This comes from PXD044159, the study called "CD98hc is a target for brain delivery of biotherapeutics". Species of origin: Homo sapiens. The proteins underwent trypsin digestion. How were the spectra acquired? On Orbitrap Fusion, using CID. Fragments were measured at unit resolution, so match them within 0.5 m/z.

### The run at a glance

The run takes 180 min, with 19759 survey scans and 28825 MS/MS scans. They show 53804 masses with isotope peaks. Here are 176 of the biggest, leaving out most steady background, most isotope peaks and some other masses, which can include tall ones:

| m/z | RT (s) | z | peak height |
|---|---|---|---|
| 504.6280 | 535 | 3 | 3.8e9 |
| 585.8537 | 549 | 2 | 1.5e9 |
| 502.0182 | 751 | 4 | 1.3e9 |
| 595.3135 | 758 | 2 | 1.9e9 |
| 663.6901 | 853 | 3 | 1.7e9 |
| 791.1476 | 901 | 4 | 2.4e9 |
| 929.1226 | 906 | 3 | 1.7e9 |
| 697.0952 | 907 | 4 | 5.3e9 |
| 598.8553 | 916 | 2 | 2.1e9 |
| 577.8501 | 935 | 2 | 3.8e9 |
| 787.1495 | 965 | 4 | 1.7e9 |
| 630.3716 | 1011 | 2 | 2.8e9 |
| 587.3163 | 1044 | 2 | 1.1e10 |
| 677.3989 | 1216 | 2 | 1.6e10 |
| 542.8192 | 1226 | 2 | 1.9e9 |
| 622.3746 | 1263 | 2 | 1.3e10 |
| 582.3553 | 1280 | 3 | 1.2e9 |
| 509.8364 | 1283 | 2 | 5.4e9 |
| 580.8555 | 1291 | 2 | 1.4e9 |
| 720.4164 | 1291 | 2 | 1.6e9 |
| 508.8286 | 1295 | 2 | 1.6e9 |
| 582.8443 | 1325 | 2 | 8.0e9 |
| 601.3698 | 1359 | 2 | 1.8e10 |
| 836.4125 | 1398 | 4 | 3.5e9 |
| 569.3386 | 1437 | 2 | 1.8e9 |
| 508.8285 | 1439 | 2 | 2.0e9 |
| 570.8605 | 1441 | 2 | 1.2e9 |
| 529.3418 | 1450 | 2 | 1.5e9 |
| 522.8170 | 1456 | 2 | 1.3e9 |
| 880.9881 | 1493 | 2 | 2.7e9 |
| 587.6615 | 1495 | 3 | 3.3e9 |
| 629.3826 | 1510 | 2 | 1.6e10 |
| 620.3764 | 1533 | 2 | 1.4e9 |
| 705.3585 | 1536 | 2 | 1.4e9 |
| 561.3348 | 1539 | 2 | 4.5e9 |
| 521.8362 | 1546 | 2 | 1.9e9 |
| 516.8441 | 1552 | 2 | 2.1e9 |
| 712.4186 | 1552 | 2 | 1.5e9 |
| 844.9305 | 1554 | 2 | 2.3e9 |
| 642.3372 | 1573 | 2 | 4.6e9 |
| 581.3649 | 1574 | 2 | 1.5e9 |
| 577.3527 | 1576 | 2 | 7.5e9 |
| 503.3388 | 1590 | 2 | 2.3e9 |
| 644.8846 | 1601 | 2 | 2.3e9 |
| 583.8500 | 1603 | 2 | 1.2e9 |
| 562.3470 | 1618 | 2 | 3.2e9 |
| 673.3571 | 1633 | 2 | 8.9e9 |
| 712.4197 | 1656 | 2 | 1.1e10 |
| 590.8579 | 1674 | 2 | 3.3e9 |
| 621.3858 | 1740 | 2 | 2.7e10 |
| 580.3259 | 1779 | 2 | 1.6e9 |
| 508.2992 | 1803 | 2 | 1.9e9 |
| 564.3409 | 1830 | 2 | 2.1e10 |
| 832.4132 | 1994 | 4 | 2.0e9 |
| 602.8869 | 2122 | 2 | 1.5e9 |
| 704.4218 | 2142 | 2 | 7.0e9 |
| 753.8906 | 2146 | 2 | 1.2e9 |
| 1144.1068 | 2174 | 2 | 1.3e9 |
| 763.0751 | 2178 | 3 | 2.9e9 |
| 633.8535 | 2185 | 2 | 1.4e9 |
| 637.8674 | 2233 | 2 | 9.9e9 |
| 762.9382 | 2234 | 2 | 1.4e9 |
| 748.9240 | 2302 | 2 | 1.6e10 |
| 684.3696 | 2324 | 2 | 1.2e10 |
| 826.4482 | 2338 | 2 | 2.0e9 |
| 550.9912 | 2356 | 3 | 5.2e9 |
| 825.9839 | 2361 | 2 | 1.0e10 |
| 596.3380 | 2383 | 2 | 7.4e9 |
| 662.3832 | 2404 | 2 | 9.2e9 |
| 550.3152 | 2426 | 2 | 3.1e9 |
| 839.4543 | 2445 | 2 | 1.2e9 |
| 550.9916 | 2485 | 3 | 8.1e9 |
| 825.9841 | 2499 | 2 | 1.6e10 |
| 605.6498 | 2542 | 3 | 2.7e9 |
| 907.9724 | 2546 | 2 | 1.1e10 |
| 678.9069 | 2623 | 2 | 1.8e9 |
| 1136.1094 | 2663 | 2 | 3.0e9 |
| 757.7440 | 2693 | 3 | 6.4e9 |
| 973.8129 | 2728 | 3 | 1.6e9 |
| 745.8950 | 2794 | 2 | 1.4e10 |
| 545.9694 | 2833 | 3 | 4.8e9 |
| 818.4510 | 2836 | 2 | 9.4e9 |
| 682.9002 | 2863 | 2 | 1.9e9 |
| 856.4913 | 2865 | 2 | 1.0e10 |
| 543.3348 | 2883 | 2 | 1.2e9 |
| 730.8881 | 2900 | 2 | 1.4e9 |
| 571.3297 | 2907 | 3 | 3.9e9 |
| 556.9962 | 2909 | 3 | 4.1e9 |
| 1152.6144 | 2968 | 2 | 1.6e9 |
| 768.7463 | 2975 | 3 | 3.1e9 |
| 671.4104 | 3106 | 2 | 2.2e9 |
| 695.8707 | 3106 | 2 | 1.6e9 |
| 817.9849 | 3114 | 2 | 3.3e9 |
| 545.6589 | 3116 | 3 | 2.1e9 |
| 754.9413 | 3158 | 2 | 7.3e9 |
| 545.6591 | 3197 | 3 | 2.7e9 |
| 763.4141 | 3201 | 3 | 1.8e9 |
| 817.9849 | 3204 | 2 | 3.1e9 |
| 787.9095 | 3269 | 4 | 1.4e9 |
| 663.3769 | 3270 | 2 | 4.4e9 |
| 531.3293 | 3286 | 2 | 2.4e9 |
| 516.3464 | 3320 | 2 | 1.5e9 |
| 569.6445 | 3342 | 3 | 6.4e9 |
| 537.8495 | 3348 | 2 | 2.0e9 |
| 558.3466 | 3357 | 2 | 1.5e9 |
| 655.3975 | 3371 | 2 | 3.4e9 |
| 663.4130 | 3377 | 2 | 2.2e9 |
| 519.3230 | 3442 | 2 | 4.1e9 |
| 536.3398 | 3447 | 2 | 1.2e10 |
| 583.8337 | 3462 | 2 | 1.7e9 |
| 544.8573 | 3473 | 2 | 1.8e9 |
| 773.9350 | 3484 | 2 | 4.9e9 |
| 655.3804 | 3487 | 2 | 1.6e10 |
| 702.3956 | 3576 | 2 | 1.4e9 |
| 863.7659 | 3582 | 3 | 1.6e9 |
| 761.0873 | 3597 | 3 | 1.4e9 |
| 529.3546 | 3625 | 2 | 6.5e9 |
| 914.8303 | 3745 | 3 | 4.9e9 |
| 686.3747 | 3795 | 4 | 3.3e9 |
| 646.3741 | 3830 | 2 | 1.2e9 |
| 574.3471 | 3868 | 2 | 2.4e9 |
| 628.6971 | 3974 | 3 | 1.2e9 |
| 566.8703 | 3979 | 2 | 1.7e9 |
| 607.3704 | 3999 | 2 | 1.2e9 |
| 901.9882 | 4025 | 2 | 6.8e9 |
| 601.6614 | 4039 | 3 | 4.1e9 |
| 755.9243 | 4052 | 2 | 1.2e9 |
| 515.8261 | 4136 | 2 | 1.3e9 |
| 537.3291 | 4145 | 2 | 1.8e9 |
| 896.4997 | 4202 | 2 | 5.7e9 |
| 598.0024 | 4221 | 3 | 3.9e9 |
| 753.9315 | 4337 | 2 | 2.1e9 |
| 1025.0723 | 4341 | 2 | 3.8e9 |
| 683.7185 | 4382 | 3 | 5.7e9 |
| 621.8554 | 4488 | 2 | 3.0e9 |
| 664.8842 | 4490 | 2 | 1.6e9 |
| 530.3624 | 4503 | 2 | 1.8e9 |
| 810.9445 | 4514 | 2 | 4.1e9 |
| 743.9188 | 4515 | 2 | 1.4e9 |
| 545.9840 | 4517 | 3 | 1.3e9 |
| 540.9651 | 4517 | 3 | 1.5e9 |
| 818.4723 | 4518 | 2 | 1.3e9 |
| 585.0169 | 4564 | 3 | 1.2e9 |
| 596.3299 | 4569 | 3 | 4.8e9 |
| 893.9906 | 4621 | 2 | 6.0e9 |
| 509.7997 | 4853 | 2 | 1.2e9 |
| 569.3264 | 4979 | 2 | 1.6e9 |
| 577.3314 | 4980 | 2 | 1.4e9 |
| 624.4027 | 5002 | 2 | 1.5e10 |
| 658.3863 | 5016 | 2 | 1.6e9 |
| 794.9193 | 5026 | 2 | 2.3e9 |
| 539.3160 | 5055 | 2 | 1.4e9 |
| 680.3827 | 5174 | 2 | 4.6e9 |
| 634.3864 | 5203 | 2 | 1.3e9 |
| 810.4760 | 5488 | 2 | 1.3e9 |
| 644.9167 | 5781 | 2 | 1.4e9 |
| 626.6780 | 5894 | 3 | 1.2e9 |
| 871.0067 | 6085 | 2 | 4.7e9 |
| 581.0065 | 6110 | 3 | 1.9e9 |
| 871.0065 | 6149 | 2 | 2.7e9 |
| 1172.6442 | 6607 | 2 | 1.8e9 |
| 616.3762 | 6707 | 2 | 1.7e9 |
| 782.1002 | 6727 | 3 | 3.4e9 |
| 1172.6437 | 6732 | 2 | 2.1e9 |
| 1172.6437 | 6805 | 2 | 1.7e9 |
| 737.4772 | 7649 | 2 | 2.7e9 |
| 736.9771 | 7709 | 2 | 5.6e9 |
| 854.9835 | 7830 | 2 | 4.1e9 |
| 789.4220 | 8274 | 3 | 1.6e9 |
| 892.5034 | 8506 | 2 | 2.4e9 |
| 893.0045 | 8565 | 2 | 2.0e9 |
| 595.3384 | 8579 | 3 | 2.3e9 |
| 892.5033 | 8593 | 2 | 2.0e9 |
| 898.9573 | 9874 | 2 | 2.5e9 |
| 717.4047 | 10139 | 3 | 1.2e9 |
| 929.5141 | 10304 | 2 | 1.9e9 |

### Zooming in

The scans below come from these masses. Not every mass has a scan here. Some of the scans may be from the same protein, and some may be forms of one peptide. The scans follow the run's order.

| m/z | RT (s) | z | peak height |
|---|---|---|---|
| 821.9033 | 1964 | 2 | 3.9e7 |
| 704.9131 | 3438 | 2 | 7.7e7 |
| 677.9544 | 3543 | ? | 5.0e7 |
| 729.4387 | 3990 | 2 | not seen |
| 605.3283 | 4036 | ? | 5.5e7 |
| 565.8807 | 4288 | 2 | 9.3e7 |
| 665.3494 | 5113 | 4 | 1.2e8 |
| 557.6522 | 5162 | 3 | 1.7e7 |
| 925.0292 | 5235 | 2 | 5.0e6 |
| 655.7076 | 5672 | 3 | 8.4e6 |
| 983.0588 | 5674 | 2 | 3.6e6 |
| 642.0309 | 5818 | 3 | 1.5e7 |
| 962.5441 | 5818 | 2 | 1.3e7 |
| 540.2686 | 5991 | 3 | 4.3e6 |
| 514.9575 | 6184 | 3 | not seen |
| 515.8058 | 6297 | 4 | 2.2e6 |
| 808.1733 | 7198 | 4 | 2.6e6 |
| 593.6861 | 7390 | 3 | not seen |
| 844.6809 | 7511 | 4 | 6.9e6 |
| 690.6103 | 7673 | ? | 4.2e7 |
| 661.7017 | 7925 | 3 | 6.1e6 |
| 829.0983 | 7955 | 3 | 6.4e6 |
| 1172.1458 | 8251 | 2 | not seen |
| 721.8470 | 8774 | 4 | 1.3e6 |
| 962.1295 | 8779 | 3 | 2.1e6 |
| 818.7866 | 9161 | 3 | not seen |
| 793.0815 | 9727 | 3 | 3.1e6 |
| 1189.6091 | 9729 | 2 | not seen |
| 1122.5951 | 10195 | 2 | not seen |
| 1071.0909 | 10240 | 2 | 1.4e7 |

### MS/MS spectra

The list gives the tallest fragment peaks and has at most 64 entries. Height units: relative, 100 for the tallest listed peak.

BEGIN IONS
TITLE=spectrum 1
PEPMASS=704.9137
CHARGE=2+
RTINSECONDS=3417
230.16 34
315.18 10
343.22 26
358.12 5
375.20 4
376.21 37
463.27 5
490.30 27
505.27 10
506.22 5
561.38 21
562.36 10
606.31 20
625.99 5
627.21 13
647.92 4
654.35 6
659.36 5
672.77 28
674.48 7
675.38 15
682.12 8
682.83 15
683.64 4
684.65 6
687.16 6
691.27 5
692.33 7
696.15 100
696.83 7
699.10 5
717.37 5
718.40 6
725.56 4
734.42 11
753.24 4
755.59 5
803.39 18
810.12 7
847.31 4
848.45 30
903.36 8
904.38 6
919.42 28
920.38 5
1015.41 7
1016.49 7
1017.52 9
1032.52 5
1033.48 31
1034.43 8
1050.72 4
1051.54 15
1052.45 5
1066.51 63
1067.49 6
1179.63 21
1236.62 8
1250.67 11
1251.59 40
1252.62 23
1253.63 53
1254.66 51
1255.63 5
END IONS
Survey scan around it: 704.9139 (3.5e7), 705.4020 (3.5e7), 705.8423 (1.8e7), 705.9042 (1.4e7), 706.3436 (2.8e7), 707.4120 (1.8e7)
Best hit: [+229.1629]-LFANQTEK[+229.1629], almost certain
Source protein: NADH-cytochrome b5 reductase 1 (CYB5R1, Q9UHQ9) (or a close relative)
Assignments: 696.15 precursor-H2O 2+; 1066.51 y7; 376.21 y1; 1033.48 b7; 848.45 y5; 919.42 y6; 490.30 b2; 343.22 b1; 561.38 b3; 606.31 y3; 803.39 b5; 675.38 b4; 734.42 y4; 562.36 b3 13C; 315.18 a1; 505.27 y2; 1034.43 b7 13C; 1016.49 b7-NH3; 1015.41 b7-H2O; 1067.49 y7 13C; 920.38 y6 13C; 717.37 y4-NH3

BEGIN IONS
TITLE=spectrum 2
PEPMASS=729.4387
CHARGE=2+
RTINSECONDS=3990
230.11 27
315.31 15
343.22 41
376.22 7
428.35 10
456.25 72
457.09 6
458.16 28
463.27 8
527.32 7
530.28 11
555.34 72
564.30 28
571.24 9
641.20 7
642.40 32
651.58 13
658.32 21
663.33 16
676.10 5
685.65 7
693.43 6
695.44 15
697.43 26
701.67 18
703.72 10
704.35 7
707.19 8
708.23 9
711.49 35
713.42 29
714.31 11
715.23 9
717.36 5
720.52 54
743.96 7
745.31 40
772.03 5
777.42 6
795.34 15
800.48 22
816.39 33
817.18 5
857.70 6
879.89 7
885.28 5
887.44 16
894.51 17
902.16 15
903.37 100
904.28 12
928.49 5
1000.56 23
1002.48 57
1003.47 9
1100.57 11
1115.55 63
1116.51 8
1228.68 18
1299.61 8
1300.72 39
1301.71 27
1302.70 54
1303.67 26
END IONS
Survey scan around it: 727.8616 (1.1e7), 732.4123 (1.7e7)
Best hit: [+229.1629]-IDLSHVTSK[+229.1629], almost certain
Source protein: Microtubule-associated protein 2 (MAP2, P11137)
Assignments: 1115.55 y8; 720.52 precursor-H2O 2+; 343.22 b1; 564.30 y3; 458.16 b2; 1000.56 y7; 800.48 y5; 658.32 b4; 894.51 b6; 663.33 y4; 887.44 y6; 315.31 a1; 795.34 b5; 571.24 b3; 463.27 y2; 1116.51 y8 13C; 376.22 y1; 777.42 b5-H2O

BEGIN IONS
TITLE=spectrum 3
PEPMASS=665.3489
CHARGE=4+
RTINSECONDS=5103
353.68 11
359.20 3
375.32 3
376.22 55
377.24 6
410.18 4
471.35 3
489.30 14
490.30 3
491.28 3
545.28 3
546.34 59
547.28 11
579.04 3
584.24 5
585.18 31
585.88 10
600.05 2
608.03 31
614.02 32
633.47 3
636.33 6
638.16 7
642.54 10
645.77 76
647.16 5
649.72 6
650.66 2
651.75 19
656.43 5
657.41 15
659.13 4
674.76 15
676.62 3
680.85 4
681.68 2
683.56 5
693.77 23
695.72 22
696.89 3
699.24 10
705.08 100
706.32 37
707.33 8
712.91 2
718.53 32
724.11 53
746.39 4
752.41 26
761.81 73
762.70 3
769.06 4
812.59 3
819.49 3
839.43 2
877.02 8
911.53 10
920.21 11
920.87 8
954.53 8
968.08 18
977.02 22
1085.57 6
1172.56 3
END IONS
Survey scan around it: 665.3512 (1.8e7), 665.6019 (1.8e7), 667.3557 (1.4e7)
Best hit: [+229.1629]-MPHVQYIHTEASESLC[+57.0215]GLK[+229.1629], highly likely
Source protein: Metalloproteinase inhibitor 3 (TIMP3, P35625)
Assignments: 705.08 b16 3+; 761.81 b18 3+; 546.34 y3; 376.22 y1; 724.11 b17 3+; 614.02 b14 3+; 585.18 b13 3+; 977.02 b15 2+; 651.75 b15 3+; 968.08 b15-H2O 2+; 489.30 y2; 353.68 y4 2+; 920.21 b14 2+; 547.28 y3 13C; 911.53 b14-H2O 2+; 877.02 b13 2+; 1085.57 b17 2+; 377.24 y1 13C; 769.06 b11 2+; 410.18 y5 2+; 359.20 y1-NH3; 471.35 y2-H2O; 819.49 y5; 812.59 b12 2+; 490.30 y2 13C

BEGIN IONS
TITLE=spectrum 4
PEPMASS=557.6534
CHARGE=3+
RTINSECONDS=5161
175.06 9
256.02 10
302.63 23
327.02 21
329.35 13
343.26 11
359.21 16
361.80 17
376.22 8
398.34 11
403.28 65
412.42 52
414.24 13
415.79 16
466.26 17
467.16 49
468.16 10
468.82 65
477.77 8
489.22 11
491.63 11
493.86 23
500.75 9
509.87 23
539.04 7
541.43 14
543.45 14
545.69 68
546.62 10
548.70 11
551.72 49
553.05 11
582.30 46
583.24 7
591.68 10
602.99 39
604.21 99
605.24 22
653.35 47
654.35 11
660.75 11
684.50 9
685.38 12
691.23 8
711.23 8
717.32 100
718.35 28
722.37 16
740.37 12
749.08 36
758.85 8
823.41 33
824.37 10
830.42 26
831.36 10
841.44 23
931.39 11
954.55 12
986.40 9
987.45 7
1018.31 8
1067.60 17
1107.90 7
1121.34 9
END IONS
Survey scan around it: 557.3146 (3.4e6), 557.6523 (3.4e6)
Best hit: [+229.1629]-ALPAASTILHYER, almost certain
Source protein: Papilin (PAPLN, O95428)
Assignments: 717.32 y5; 604.21 y4; 545.69 y9 2+; 468.82 b8-H2O 2+; 412.42 b7-H2O 2+; 551.72 precursor-H2O 3+; 467.16 y3; 653.35 b5; 582.30 b4; 602.99 b10 2+; 749.08 b12 2+; 823.41 b7-H2O; 718.35 y5 13C; 830.42 y6; 509.87 y8 2+; 302.63 y4 2+; 841.44 b7; 605.24 y4 13C; 1067.60 b9; 466.26 y7 2+; 361.80 b6-H2O 2+; 415.79 y6 2+; 722.37 b6-H2O; 359.21 y5 2+; 414.24 b2; 740.37 b6; 954.55 b8; 654.35 b5 13C; 931.39 y7; 468.16 y3 13C; 831.36 y6 13C; 824.37 b7-H2O 13C; 684.50 b11 2+; 500.75 y8-H2O 2+; 175.06 y1; 477.77 b8 2+; 583.24 b4 13C

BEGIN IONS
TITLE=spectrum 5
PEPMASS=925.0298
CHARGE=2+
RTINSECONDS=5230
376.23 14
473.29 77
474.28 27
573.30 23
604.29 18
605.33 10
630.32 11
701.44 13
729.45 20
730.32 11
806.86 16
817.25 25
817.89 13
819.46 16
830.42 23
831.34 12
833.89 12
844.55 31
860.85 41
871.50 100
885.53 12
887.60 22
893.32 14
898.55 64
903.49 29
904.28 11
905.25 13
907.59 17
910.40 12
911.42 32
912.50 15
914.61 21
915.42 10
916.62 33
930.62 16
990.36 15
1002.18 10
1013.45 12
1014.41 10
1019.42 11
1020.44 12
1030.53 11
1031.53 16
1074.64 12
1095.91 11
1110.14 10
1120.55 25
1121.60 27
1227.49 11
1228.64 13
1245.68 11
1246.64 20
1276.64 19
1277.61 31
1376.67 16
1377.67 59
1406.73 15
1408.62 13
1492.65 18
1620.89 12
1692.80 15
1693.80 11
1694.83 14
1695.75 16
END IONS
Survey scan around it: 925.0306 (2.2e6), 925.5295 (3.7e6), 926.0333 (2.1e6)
Best hit: [+229.1629]-TIEGVTVTSQMPK[+229.1629], almost certain
Source protein: AP-3 complex subunit mu-2 (AP3M2, P53677)
Assignments: 473.29 y2; 911.42 b7-H2O; 474.28 y2 13C; 1120.55 y8; 573.30 b3; 830.42 b6; 729.45 b5; 1276.64 y10; 604.29 y3; 1376.67 b11; 819.46 y5; 912.50 b7-H2O 13C; 376.23 y1; 701.44 a5; 1228.64 b10-NH3; 831.34 b6 13C; 1019.42 y7; 730.32 b5 13C; 1030.53 b8; 630.32 b4; 1245.68 b10

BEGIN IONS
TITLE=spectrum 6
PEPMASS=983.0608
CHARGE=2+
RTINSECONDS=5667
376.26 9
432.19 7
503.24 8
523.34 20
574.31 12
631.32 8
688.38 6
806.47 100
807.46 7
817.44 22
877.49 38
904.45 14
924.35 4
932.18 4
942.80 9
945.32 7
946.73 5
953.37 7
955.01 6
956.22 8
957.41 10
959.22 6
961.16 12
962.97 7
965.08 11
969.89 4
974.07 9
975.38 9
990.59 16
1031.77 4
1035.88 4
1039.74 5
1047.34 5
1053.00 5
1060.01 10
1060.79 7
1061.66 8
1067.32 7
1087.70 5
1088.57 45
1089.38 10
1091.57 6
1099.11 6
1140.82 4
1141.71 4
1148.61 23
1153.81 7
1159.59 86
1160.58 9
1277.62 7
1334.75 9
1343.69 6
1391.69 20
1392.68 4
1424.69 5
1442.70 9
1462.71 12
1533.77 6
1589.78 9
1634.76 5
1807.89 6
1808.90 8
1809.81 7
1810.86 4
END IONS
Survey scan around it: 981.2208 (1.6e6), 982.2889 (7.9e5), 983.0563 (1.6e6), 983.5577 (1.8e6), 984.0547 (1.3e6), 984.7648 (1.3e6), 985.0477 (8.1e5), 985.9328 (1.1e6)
Best hit: [+229.1629]-TTAAGGESALAPSVFK[+229.1629], almost certain
Source protein: Microtubule-associated protein 2 (MAP2, P11137)
Assignments: 806.47 y5; 1159.59 b11; 1088.57 b10; 877.49 y6; 1148.61 y9; 817.44 b7; 1391.69 y12; 523.34 y2; 990.59 y7; 904.45 b8; 574.31 b4; 1462.71 y13; 1089.38 b10 13C; 957.41 b9-H2O; 1334.75 y11; 1589.78 b15; 974.07 precursor-H2O 2+; 975.38 b9; 1160.58 b11 13C; 376.26 y1; 1442.70 b14; 1061.66 y8; 503.24 b3; 631.32 b5; 807.46 y5 13C; 432.19 b2; 1277.62 y10; 1533.77 y14; 688.38 b6; 1343.69 b13; 1424.69 b14-H2O; 1634.76 y15; 1392.68 y12 13C

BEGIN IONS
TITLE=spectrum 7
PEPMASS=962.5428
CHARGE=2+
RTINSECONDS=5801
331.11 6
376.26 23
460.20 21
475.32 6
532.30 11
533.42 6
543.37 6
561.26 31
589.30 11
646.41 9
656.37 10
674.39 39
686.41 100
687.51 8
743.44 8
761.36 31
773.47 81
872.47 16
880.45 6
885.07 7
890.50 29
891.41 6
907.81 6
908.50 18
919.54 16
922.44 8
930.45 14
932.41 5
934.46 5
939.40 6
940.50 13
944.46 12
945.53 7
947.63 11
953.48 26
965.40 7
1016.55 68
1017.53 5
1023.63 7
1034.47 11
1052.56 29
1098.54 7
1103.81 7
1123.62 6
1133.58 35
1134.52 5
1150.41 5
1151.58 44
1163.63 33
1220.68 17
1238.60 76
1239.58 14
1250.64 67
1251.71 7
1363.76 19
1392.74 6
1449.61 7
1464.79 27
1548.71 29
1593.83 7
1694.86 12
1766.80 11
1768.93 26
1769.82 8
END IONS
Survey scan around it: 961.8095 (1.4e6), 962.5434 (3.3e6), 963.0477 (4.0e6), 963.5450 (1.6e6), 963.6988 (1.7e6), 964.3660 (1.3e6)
Best hit: [+229.1629]-TETISFGSVSPGGVK[+229.1629], almost certain
Source protein: Band 4.1-like protein 3 (EPB41L3, Q9Y2J2)
Assignments: 686.41 y5; 773.47 y6; 1238.60 b10; 1016.55 y9; 1250.64 y11; 1151.58 b9; 674.39 b4; 1133.58 b9-H2O; 1163.63 y10; 561.26 b3; 761.36 b5; 1548.71 b14; 890.50 b6-H2O; 1052.56 b8; 1464.79 y13; 953.48 precursor-H2O 2+; 376.26 y1; 460.20 b2; 1363.76 y12; 908.50 b6; 1220.68 b10-H2O; 872.47 y7; 1239.58 b10 13C; 532.30 y3; 589.30 y4; 1034.47 b8-H2O; 656.37 b4-H2O; 646.41 a4; 743.44 b5-H2O; 687.51 y5 13C; 1251.71 y11 13C; 965.40 b7; 1449.61 b13; 1593.83 y14; 475.32 y2; 543.37 b3-H2O; 1392.74 b12; 331.11 b1; 1123.62 a9; 880.45 a6; 1017.53 y9 13C; 1134.52 b9-H2O 13C

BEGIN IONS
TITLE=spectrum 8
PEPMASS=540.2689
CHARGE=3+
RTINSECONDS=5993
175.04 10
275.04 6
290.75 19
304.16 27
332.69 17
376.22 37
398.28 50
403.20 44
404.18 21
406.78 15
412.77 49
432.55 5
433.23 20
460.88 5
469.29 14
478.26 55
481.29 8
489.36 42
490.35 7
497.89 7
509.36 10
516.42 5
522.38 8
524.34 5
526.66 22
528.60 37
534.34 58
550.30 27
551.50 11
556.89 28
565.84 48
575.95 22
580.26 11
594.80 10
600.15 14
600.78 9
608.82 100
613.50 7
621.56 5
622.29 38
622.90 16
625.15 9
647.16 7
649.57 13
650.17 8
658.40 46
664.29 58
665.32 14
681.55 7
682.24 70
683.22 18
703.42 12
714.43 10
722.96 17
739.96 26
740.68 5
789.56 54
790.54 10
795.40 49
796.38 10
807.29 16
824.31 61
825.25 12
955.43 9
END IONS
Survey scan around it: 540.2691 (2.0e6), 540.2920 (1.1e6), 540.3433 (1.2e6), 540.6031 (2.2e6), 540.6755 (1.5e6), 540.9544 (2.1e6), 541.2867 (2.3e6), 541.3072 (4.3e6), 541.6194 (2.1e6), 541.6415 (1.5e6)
Best hit: [+229.1629]-MYTGLC[+57.0215]NFVER, almost certain
Source protein: Metalloproteinase inhibitor 3 (TIMP3, P35625)
Assignments: 608.82 b8 2+; 682.24 b4; 824.31 y6; 664.29 y5; 534.34 precursor-H2O 3+; 478.26 b6 2+; 398.28 b5 2+; 795.40 b5; 412.77 y6 2+; 658.40 b9 2+; 403.20 y3; 550.30 y4; 304.16 y2; 683.22 b4 13C; 722.96 b10 2+; 332.69 y5 2+; 807.29 y6-NH3; 469.29 y7 2+ or b6-H2O 2+; 665.32 y5 13C; 825.25 y6 13C; 796.38 b5 13C; 175.04 y1; 625.15 b3; 955.43 b6; 497.89 y8 2+; 524.34 b2

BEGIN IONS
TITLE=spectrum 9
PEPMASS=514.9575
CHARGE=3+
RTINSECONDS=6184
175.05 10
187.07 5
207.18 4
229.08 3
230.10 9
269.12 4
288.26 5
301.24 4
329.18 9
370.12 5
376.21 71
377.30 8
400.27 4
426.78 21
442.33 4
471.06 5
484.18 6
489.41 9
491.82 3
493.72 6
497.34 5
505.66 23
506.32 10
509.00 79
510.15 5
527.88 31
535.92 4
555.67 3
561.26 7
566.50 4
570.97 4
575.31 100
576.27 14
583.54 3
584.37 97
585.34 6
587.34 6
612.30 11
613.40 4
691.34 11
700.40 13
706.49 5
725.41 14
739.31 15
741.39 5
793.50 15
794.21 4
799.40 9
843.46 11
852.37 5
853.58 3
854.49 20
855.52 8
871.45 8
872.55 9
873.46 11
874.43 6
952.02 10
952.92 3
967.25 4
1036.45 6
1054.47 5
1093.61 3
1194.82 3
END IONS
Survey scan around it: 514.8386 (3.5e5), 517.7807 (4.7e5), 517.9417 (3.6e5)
Best hit: [+229.1629]-MSQYLDSLK[+229.1629], almost certain
Source protein: NADH-cytochrome b5 reductase 1 (CYB5R1, Q9UHQ9)
Assignments: 575.31 b8-H2O 2+; 584.37 b8 2+; 509.00 precursor-H2O 3+; 376.21 y1; 527.88 b7 2+; 426.78 b5 2+; 739.31 b4; 691.34 y4; 489.41 y2; 377.30 y1 13C; 1036.45 b7-H2O; 852.37 b5; 370.12 b4 2+; 1054.47 b7

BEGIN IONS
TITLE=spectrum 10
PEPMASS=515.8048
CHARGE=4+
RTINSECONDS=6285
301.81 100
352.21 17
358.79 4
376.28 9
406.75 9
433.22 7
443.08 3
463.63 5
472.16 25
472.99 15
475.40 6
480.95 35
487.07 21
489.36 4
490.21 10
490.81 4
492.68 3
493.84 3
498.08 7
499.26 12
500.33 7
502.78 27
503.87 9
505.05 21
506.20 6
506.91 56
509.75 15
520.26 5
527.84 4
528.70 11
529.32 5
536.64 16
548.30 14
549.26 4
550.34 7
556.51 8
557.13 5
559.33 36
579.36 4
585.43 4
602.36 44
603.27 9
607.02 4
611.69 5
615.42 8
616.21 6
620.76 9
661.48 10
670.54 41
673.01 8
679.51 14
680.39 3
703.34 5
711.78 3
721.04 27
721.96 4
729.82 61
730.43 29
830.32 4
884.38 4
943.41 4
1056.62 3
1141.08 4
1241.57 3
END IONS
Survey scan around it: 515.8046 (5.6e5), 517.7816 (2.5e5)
Best hit: [+229.1629]-GISQTNLITTVTPEK[+229.1629], almost certain
Source protein: Band 4.1-like protein 3 (EPB41L3, Q9Y2J2)
Assignments: 301.81 y3 2+; 729.82 b12 2+; 602.36 y3; 670.54 b11-H2O 2+; 559.33 y8 2+; 502.78 y7 2+; 472.16 b7 2+; 487.07 b3; 505.05 y2; 352.21 y4 2+; 679.51 b11 2+; 528.70 b8 2+; 620.76 b10-H2O 2+; 376.28 y1; 603.27 y3 13C; 673.01 y10 2+; 506.20 y2 13C; 703.34 y4; 830.32 b6; 579.36 b9 2+; 943.41 b7; 1056.62 b8

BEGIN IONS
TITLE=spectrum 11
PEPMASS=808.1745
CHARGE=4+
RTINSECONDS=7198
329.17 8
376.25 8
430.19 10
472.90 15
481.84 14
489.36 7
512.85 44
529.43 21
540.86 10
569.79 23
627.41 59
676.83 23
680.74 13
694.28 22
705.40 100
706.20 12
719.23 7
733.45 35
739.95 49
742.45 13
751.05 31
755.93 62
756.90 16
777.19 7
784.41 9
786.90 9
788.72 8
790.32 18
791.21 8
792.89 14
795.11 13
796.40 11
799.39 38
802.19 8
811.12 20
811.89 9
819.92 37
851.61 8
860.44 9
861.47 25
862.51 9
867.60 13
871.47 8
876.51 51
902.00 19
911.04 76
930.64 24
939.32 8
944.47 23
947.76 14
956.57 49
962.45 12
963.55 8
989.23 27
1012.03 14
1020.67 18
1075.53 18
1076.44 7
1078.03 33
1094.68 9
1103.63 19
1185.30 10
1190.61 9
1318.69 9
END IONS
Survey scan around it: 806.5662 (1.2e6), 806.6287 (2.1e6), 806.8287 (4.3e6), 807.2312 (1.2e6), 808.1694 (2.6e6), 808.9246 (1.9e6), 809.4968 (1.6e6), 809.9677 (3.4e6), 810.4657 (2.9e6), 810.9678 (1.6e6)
Best hit: [+229.1629]-VTPNGYTLDQC[+57.0215]IQTGVDNPGHPFIK[+229.1629], almost certain
Source protein: Creatine kinase S-type, mitochondrial (CKMT2, P17540)
Assignments: 705.40 y11 2+; 911.04 b14 2+; 755.93 y12 2+; 627.41 y9 2+; 876.51 y14 2+; 739.95 b11 2+; 956.57 y15 2+; 512.85 y7 2+; 819.92 y13 2+; 733.45 y4; 1078.03 y17 2+; 989.23 b16 2+; 861.47 b6; 930.64 b15-H2O 2+; 676.83 y10 2+; 569.79 y8 2+; 944.47 b7-H2O; 1103.63 b18 2+; 902.00 y22 3+ or b14-H2O 2+; 1075.53 b8; 1020.67 y16 2+; 962.45 b7; 796.40 b12 2+; 430.19 b2; 1185.30 y19 2+; 862.51 b6 13C; 1094.68 b18-H2O 2+; 1190.61 b9; 860.44 b13 2+; 1318.69 b10; 329.17 b1; 376.25 y1; 963.55 b7 13C; 939.32 b15 2+; 851.61 b13-H2O 2+; 489.36 y2; 719.23 y17 3+; 1076.44 b8 13C

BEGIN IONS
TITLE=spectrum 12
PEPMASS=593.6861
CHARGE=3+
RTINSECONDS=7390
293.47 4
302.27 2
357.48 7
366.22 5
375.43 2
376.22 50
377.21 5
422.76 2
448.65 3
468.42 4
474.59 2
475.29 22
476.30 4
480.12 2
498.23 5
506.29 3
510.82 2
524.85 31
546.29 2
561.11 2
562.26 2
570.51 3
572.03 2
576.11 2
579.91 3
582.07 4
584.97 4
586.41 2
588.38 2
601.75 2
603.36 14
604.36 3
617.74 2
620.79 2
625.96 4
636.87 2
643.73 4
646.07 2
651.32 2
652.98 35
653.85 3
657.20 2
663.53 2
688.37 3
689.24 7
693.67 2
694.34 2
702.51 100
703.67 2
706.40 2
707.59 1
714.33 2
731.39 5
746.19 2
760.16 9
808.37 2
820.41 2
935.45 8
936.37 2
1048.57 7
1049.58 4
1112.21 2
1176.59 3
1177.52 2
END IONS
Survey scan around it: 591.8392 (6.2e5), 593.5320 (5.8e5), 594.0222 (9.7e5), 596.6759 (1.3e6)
Best hit: [+229.1629]-YISLNDLQQVK[+229.1629], almost certain
Source protein: Glycerophosphocholine cholinephosphodiesterase ENPP6 (ENPP6, Q6UWR7)
Assignments: 702.51 b10 2+; 376.22 y1; 652.98 b9 2+; 524.85 b7 2+; 475.29 y2; 603.36 y3; 935.45 b6; 1048.57 b7; 377.21 y1 13C; 731.39 y4; 366.22 y4 2+; 1049.58 b7 13C; 468.42 b6 2+; 476.30 y2 13C; 579.91 b8-H2O 2+; 604.36 y3 13C; 1176.59 b8; 688.37 b4-H2O; 506.29 b2; 820.41 b5; 302.27 y3 2+; 586.41 y3-NH3; 1177.52 b8 13C; 936.37 b6 13C

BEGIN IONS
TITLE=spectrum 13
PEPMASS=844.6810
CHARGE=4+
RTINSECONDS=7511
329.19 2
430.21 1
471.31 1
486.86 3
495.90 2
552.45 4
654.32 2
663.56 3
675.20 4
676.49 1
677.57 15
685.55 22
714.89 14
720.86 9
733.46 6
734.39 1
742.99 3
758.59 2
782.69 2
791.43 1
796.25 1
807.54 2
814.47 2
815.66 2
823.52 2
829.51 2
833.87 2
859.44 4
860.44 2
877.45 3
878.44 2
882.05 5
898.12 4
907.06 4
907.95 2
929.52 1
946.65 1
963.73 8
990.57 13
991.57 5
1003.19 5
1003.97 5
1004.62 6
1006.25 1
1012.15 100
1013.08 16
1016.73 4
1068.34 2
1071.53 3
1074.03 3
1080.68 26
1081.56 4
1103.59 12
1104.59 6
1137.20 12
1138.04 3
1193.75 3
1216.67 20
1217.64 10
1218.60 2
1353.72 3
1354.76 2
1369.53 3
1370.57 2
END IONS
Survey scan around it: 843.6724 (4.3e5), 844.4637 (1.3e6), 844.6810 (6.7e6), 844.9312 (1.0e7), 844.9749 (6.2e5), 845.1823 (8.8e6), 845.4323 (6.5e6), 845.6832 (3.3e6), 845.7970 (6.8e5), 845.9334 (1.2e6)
Best hit: [+229.1629]-LQFDGSLIIHPLQAEDAGTYSC[+57.0215]GSTRPGR, almost certain
Source protein: Papilin (PAPLN, O95428)
Assignments: 1012.15 y19 2+; 1080.68 y20 2+; 685.55 y13 2+; 1216.67 b9; 677.57 b10 2+; 714.89 y20-H2O 3+; 990.57 b7; 1137.20 y21 2+; 1103.59 b8; 1217.64 b9 13C; 720.86 y20 3+; 963.73 y18 2+; 1104.59 b8 13C; 733.46 b4; 991.57 b7 13C; 907.06 y17 2+; 859.44 b6-H2O; 675.20 y19 3+; 1193.75 y22 2+; 877.45 b6; 1369.53 y13; 742.99 y14 2+; 1353.72 b10; 1071.53 y20-H2O 2+; 782.69 b12 2+; 329.19 y3; 1354.76 b10 13C; 878.44 b6 13C; 1370.57 y13 13C; 734.39 b4 13C

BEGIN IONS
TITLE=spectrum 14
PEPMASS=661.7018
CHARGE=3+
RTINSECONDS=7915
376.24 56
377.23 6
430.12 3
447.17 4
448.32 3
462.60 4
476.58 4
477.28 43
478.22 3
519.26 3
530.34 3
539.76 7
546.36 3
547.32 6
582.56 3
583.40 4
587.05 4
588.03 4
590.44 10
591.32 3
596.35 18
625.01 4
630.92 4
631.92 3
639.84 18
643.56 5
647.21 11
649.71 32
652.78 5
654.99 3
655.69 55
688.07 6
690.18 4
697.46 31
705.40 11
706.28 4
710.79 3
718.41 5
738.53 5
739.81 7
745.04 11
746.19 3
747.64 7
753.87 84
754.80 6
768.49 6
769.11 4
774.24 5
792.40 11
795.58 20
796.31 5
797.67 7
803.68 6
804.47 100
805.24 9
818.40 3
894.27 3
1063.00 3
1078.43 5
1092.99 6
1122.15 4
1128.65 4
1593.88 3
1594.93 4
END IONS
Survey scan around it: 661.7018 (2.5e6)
Best hit: NGGLGHMNIALLSDLTK[+229.1629], highly likely
Source protein: Thioredoxin-dependent peroxide reductase, mitochondrial (PRDX3, P30048)
Assignments: 804.47 b16 2+; 753.87 b15 2+; 376.24 y1; 655.69 precursor-H2O 3+; 477.28 y2; 697.46 b14 2+; 795.58 b16-H2O 2+; 639.84 b13 2+; 596.35 b12 2+; 792.40 y5; 745.04 b15-H2O 2+; 705.40 y4; 590.44 y3; 539.76 b11 2+; 377.23 y1 13C; 1078.43 b11; 706.28 y4 13C; 478.22 y2 13C; 591.32 y3 13C; 894.27 b9; 519.26 b6-NH3

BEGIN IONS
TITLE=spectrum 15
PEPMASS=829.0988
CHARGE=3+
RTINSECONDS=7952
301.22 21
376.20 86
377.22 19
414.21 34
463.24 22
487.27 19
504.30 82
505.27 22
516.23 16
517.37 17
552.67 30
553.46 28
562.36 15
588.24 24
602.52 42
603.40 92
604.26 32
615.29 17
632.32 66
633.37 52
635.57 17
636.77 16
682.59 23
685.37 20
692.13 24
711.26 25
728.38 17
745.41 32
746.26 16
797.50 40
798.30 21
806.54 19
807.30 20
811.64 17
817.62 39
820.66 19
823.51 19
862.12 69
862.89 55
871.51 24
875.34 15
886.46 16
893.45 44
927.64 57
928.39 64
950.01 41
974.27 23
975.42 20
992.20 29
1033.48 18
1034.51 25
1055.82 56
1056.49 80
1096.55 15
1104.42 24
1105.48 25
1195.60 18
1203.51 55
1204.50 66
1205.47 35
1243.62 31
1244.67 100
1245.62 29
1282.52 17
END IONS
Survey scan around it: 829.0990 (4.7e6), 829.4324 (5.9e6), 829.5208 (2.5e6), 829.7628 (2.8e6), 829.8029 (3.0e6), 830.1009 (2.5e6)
Best hit: [+229.1629]-TNASPGEFAVC[+57.0215]FTELQQK[+229.1629], almost certain
Source protein: 2'-5'-oligoadenylate synthase 2 (OAS2, P29728)
Assignments: 603.40 b4; 376.20 y1; 504.30 y2; 632.32 y3; 927.64 b15 2+; 1055.82 b17 2+; 1203.51 b10; 893.45 y13 2+; 602.52 b10 2+; 797.50 b13-H2O 2+; 604.26 b4 13C; 745.41 y4; 552.67 b9 2+; 1104.42 b9; 682.59 b11 2+ or y9-H2O 2+; 505.27 y2 13C; 806.54 b13 2+; 487.27 y2-NH3; 377.22 y1 13C; 1033.48 b8; 517.37 b8 2+; 615.29 y3-NH3; 728.38 y4-NH3; 1282.52 y8; 516.23 b3; 886.46 b7; 746.26 y4 13C

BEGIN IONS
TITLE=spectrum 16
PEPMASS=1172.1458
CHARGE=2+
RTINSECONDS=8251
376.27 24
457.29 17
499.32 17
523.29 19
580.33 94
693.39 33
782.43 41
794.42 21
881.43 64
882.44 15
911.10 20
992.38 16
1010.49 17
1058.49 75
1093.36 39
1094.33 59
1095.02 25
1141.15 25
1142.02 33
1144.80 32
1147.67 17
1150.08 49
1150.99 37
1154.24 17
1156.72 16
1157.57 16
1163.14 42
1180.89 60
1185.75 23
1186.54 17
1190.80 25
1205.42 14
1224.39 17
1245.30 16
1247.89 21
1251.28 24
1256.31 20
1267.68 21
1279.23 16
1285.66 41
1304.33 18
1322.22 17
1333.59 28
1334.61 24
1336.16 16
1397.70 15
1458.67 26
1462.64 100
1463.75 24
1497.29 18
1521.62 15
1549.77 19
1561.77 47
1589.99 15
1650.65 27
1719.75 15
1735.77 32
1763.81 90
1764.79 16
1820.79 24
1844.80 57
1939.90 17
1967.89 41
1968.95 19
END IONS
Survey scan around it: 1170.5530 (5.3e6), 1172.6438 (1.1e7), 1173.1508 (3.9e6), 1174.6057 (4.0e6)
Best hit: [+229.1629]-IRPGEFEQFESTIGFK[+229.1629], almost certain
Source protein: Band 4.1-like protein 3 (EPB41L3, Q9Y2J2)
Assignments: 1462.64 b10; 580.33 y3; 1763.81 b13; 1058.49 b7; 881.43 y6; 1844.80 y14; 1561.77 y11; 1163.14 precursor-H2O 2+; 1285.66 y9; 782.43 b5; 1967.89 b15; 693.39 y4; 1333.59 b9; 1650.65 b12; 1334.61 b9 13C; 1820.79 b14; 376.27 y1; 1463.75 b10 13C; 794.42 y5; 1267.68 y9-H2O; 911.10 b14 2+; 1549.77 b11; 523.29 y2; 1968.95 b15 13C; 499.32 b2; 1939.90 a15; 1010.49 y7; 1157.57 y8; 1764.79 b13 13C; 1397.70 y10-NH3; 882.44 y6 13C

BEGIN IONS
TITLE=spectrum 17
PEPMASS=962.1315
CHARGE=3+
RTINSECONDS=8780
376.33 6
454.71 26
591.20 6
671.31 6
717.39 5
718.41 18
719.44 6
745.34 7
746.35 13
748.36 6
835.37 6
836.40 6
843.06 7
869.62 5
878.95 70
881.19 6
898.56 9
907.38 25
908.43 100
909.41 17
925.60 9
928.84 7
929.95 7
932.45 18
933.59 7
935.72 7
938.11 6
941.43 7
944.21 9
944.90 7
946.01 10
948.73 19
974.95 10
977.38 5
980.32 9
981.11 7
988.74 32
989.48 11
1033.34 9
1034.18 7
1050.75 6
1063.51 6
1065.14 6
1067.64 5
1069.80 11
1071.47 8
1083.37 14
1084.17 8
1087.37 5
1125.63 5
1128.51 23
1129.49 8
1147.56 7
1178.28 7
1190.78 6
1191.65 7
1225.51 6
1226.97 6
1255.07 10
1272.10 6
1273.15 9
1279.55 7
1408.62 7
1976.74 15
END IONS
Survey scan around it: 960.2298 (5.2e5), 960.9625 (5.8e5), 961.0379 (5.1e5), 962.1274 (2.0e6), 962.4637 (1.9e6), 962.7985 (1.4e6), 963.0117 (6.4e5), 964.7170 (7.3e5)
Best hit: [+229.1629]-NEC[+57.0215]LWTDM[+15.9949]LSNFGYPGYQSK[+229.1629], highly likely
Source protein: Metalloproteinase inhibitor 3 (TIMP3, P35625)
Assignments: 908.43 y6; 878.95 b12 2+; 988.74 b14 2+; 454.71 y6 2+; 907.38 b13 2+; 1128.51 y8; 718.41 a4; 932.45 b5; 909.41 y6 13C; 1976.74 b14; 746.35 b4; 1069.80 y16 2+; 1255.07 b19 2+; 1033.34 b6; 898.56 b13-H2O 2+; 980.32 b14-H2O 2+ or b14-NH3 2+; 1129.49 y8 13C; 1071.47 y7; 1034.18 b6 13C; 933.59 b5 13C; 1147.56 b17 2+; 1408.62 b9; 376.33 y1; 748.36 b10 2+; 591.20 y3

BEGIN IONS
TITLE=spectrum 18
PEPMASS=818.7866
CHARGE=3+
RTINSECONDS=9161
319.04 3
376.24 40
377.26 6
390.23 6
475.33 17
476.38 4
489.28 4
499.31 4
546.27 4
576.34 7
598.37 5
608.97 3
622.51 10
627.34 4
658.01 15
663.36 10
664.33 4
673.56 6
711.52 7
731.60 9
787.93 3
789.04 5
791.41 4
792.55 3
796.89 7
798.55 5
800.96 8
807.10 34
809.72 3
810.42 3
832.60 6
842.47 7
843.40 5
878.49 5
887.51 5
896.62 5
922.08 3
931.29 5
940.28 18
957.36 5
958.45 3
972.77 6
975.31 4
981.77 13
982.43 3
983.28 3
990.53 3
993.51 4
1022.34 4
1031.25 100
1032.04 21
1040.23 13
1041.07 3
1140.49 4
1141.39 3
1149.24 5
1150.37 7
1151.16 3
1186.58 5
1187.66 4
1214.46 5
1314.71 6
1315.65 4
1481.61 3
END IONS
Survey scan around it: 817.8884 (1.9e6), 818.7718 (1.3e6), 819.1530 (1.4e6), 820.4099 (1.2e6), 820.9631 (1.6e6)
Best hit: [+229.1629]-VAVVLMDTQGAFDSQSTVK[+229.1629], almost certain
Source protein: Atlastin-3 (ATL3, Q6DD88)
Assignments: 1031.25 b18-H2O 2+; 376.24 y1; 807.10 y13 2+; 940.28 b16 2+; 475.33 y2; 658.01 b11 2+; 981.77 b17-H2O 2+; 1040.23 b18 2+; 663.36 y4; 622.51 b10 2+; 731.60 b12 2+; 842.47 b6; 576.34 y3; 711.52 b5; 377.26 y1 13C; 832.60 b14 2+; 1314.71 b11; 1186.58 b9; 598.37 b4; 843.40 b6 13C; 878.49 y6; 896.62 b15 2+; 789.04 b13 2+; 1187.66 b9 13C; 1140.49 y8; 664.33 y4 13C; 993.51 y7; 1315.65 b11 13C; 791.41 y5; 499.31 b3; 476.38 y2 13C; 990.53 b17 2+; 1141.39 y8 13C

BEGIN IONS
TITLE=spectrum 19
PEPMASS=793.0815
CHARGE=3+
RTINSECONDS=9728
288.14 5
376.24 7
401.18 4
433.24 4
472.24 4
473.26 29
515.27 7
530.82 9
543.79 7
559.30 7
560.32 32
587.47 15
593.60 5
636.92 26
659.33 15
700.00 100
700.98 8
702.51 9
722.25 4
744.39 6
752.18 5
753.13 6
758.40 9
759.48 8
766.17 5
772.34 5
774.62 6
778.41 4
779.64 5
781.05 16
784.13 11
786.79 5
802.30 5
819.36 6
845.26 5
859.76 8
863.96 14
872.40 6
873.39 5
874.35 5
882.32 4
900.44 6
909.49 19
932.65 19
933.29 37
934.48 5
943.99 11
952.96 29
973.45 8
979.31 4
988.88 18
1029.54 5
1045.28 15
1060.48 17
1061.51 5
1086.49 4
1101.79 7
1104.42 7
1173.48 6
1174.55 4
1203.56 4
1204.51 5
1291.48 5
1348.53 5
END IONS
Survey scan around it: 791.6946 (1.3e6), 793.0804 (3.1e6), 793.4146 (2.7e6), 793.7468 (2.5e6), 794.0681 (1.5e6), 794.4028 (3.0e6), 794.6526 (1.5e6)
Best hit: [+229.1629]-APDVFDWGSSGPLC[+57.0215]VSPK[+229.1629], almost certain
Source protein: Complement component C1q receptor (CD93, Q9NPY3)
Assignments: 933.29 y15 2+; 560.32 y3; 952.96 b16 2+; 473.26 y2; 909.49 b15 2+; 932.65 y6; 1060.48 b7; 587.47 y9 2+; 659.33 y4 or y11 2+; 943.99 b16-H2O 2+; 530.82 b7 2+; 859.76 b14 2+; 376.24 y1; 515.27 y7 2+; 543.79 y8 2+; 819.36 y5; 900.44 b15-H2O 2+; 1173.48 y9; 1348.53 b11; 1204.51 b9; 1029.54 y7; 1291.48 b10; 1061.51 b7 13C; 1086.49 y8; 1174.55 y9 13C

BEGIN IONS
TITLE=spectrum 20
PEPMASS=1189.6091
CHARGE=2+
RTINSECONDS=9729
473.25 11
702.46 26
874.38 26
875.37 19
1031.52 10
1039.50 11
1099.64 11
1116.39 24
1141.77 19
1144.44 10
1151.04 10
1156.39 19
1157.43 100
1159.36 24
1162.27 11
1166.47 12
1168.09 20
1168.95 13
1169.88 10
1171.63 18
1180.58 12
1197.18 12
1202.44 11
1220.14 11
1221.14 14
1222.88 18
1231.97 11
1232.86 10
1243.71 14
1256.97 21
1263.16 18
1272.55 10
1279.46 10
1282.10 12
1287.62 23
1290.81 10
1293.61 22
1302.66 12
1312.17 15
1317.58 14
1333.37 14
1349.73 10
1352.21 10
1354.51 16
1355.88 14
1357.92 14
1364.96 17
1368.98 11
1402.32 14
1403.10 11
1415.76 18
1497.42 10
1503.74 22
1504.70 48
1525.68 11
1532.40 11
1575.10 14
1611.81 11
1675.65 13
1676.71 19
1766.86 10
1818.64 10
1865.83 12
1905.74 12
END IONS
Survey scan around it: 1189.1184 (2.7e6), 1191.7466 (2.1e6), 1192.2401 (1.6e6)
Best hit: [+229.1629]-APDVFDWGSSGPLC[+57.0215]VSPK[+229.1629] selected as M+1, less likely
Source protein: Complement component C1q receptor (CD93, Q9NPY3), if the peptide is right
Assignments: 874.38 b6; 1503.74 y12; 1317.58 y11; 1099.64 b8-H2O; 473.25 y2

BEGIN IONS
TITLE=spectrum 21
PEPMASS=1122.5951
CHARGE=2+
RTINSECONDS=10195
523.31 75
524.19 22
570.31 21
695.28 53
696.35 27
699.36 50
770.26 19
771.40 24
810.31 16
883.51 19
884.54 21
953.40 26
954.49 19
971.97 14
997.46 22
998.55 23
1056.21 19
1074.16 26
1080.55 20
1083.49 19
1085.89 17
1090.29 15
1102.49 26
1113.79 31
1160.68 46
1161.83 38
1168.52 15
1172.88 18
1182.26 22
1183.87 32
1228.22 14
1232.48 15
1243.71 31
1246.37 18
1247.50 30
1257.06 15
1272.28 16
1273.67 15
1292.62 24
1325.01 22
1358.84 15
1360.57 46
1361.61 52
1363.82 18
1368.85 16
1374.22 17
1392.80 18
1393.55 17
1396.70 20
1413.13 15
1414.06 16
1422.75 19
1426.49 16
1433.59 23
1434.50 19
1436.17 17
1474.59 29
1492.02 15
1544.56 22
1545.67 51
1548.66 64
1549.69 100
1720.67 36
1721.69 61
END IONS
Best hit: [+229.1629]-LNLEAIN[+0.9840]YMAADGDFK[+229.1629], about even; [+229.1629]-LNLEAINYMAADGDFK[+229.1629] selected as M+1, less likely
Deamidation and a 13C precursor both add about 1 Da.
Source protein: Galectin-1 (LGALS1, P09382)
Assignments for the leading candidate: 1549.69 b12; 523.31 y2; 1721.69 b14; 695.28 y4; 1361.61 y10; 1545.67 y12; 699.36 b4; 1113.79 precursor-H2O 2+; 1474.59 y11; 696.35 y4 13C; 1292.62 b9; 998.55 b7; 524.19 y2 13C; 570.31 b3; 770.26 b5; 883.51 b6; 1083.49 y8; 810.31 y5

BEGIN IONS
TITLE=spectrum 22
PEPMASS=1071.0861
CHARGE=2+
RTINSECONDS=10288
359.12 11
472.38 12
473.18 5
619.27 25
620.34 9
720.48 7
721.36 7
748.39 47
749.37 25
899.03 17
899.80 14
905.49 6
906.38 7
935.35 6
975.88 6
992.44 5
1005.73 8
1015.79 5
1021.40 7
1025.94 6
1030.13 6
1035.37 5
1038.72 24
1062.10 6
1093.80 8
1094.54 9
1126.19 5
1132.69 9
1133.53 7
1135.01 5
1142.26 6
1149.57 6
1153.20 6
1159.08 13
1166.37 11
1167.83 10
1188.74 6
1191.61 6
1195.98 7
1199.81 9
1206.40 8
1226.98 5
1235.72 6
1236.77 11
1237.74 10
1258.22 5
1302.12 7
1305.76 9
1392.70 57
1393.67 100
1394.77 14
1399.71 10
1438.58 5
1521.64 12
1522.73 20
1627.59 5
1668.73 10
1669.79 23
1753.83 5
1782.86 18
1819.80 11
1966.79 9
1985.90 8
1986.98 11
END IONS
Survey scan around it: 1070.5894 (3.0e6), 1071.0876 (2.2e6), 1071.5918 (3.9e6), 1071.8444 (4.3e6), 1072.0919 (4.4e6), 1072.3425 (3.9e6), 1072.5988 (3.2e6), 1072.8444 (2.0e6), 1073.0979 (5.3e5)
Best hit: [+229.1629]-ELFEPYGAVYQINVLR selected as M+1, less likely; [+229.1629]-ELFEPYGAVYQ[+0.9840]INVLR, less likely; [+229.1629]-ELFEPYGAVYQIN[+0.9840]VLR, less likely
Source protein: CUGBP Elav-like family member 2 (CELF2, O95319), if the peptide is right
Assignments for the leading candidate: 1392.70 y12; 748.39 b4; 749.37 b4 13C; 619.27 b3; 472.38 b2; 1521.64 y13; 359.12 b1; 1668.73 y14; 1132.69 y10; 620.34 b3 13C; 720.48 a4; 1133.53 y10 13C; 1235.72 b9; 905.49 y7; 1753.83 b13

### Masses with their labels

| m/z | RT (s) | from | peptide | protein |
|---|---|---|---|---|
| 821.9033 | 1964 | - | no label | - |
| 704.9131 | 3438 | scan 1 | [+229.1629]-LFANQTEK[+229.1629] | CYB5R1 (or a close relative) |
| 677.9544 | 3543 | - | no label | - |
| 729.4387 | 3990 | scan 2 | [+229.1629]-IDLSHVTSK[+229.1629] | MAP2 |
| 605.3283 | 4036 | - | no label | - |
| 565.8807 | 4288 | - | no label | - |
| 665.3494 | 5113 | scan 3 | [+229.1629]-MPHVQYIHTEASESLC[+57.0215]GLK[+229.1629] | TIMP3 |
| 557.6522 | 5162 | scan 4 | [+229.1629]-ALPAASTILHYER | PAPLN |
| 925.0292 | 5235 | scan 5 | [+229.1629]-TIEGVTVTSQMPK[+229.1629] | AP3M2 |
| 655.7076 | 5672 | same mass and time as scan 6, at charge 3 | [+229.1629]-TTAAGGESALAPSVFK[+229.1629] | MAP2 |
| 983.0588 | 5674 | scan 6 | [+229.1629]-TTAAGGESALAPSVFK[+229.1629] | MAP2 |
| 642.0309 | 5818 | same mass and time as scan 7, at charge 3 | [+229.1629]-TETISFGSVSPGGVK[+229.1629] | EPB41L3 |
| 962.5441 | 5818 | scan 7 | [+229.1629]-TETISFGSVSPGGVK[+229.1629] | EPB41L3 |
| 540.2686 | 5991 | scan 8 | [+229.1629]-MYTGLC[+57.0215]NFVER | TIMP3 |
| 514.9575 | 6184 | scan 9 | [+229.1629]-MSQYLDSLK[+229.1629] | CYB5R1 |
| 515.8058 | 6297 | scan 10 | [+229.1629]-GISQTNLITTVTPEK[+229.1629] | EPB41L3 |
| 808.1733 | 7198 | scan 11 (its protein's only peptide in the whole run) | [+229.1629]-VTPNGYTLDQC[+57.0215]IQTGVDNPGHPFIK[+229.1629] | CKMT2 (rests on one peptide) |
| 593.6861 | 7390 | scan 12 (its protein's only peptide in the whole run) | [+229.1629]-YISLNDLQQVK[+229.1629] | ENPP6 (rests on one peptide) |
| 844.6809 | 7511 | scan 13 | [+229.1629]-LQFDGSLIIHPLQAEDAGTYSC[+57.0215]GSTRPGR | PAPLN |
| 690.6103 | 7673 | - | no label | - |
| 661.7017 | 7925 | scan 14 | NGGLGHMNIALLSDLTK[+229.1629] | PRDX3 |
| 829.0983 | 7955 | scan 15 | [+229.1629]-TNASPGEFAVC[+57.0215]FTELQQK[+229.1629] | OAS2 |
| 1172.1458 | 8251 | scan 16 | [+229.1629]-IRPGEFEQFESTIGFK[+229.1629] | EPB41L3 |
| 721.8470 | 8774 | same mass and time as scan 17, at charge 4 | [+229.1629]-NEC[+57.0215]LWTDM[+15.9949]LSNFGYPGYQSK[+229.1629] | TIMP3 |
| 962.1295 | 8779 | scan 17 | [+229.1629]-NEC[+57.0215]LWTDM[+15.9949]LSNFGYPGYQSK[+229.1629] | TIMP3 |
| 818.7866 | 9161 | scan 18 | [+229.1629]-VAVVLMDTQGAFDSQSTVK[+229.1629] | ATL3 |
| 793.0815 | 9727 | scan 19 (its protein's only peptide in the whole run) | [+229.1629]-APDVFDWGSSGPLC[+57.0215]VSPK[+229.1629] | CD93 (rests on one peptide) |
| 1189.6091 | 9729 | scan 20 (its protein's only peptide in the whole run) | [+229.1629]-APDVFDWGSSGPLC[+57.0215]VSPK[+229.1629] selected as M+1 (only a guess) | CD93, if the peptide is right (rests on one peptide) |
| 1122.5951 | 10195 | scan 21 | [+229.1629]-LNLEAIN[+0.9840]YMAADGDFK[+229.1629] (uncertain) | LGALS1 |
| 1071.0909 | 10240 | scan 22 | [+229.1629]-ELFEPYGAVYQINVLR selected as M+1 (only a guess) | CELF2, if the peptide is right |

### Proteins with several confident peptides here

- Scans 1 and 9: 2 peptides of NADH-cytochrome b5 reductase 1 (CYB5R1, Q9UHQ9). These scans cover residues 131-139 and 211-218 of its 305 residues. 1 of the peptides could also come from a close relative.
- Scans 2 and 6: 2 peptides of Microtubule-associated protein 2 (MAP2, P11137). These scans cover residues 1506-1521 and 1699-1707 of its 1827 residues.
- Scans 3, 8 and 17: 3 peptides of Metalloproteinase inhibitor 3 (TIMP3, P35625). These scans cover residues 76-94, 113-123 and 161-180 of its 211 residues.
- Scans 4 and 13: 2 peptides of Papilin (PAPLN, O95428). These scans cover residues 245-257 and 957-985 of its 1278 residues.
- Scans 7, 10 and 16: 3 peptides of Band 4.1-like protein 3 (EPB41L3, Q9Y2J2). These scans cover residues 351-366, 458-472 and 953-967 of its 1087 residues.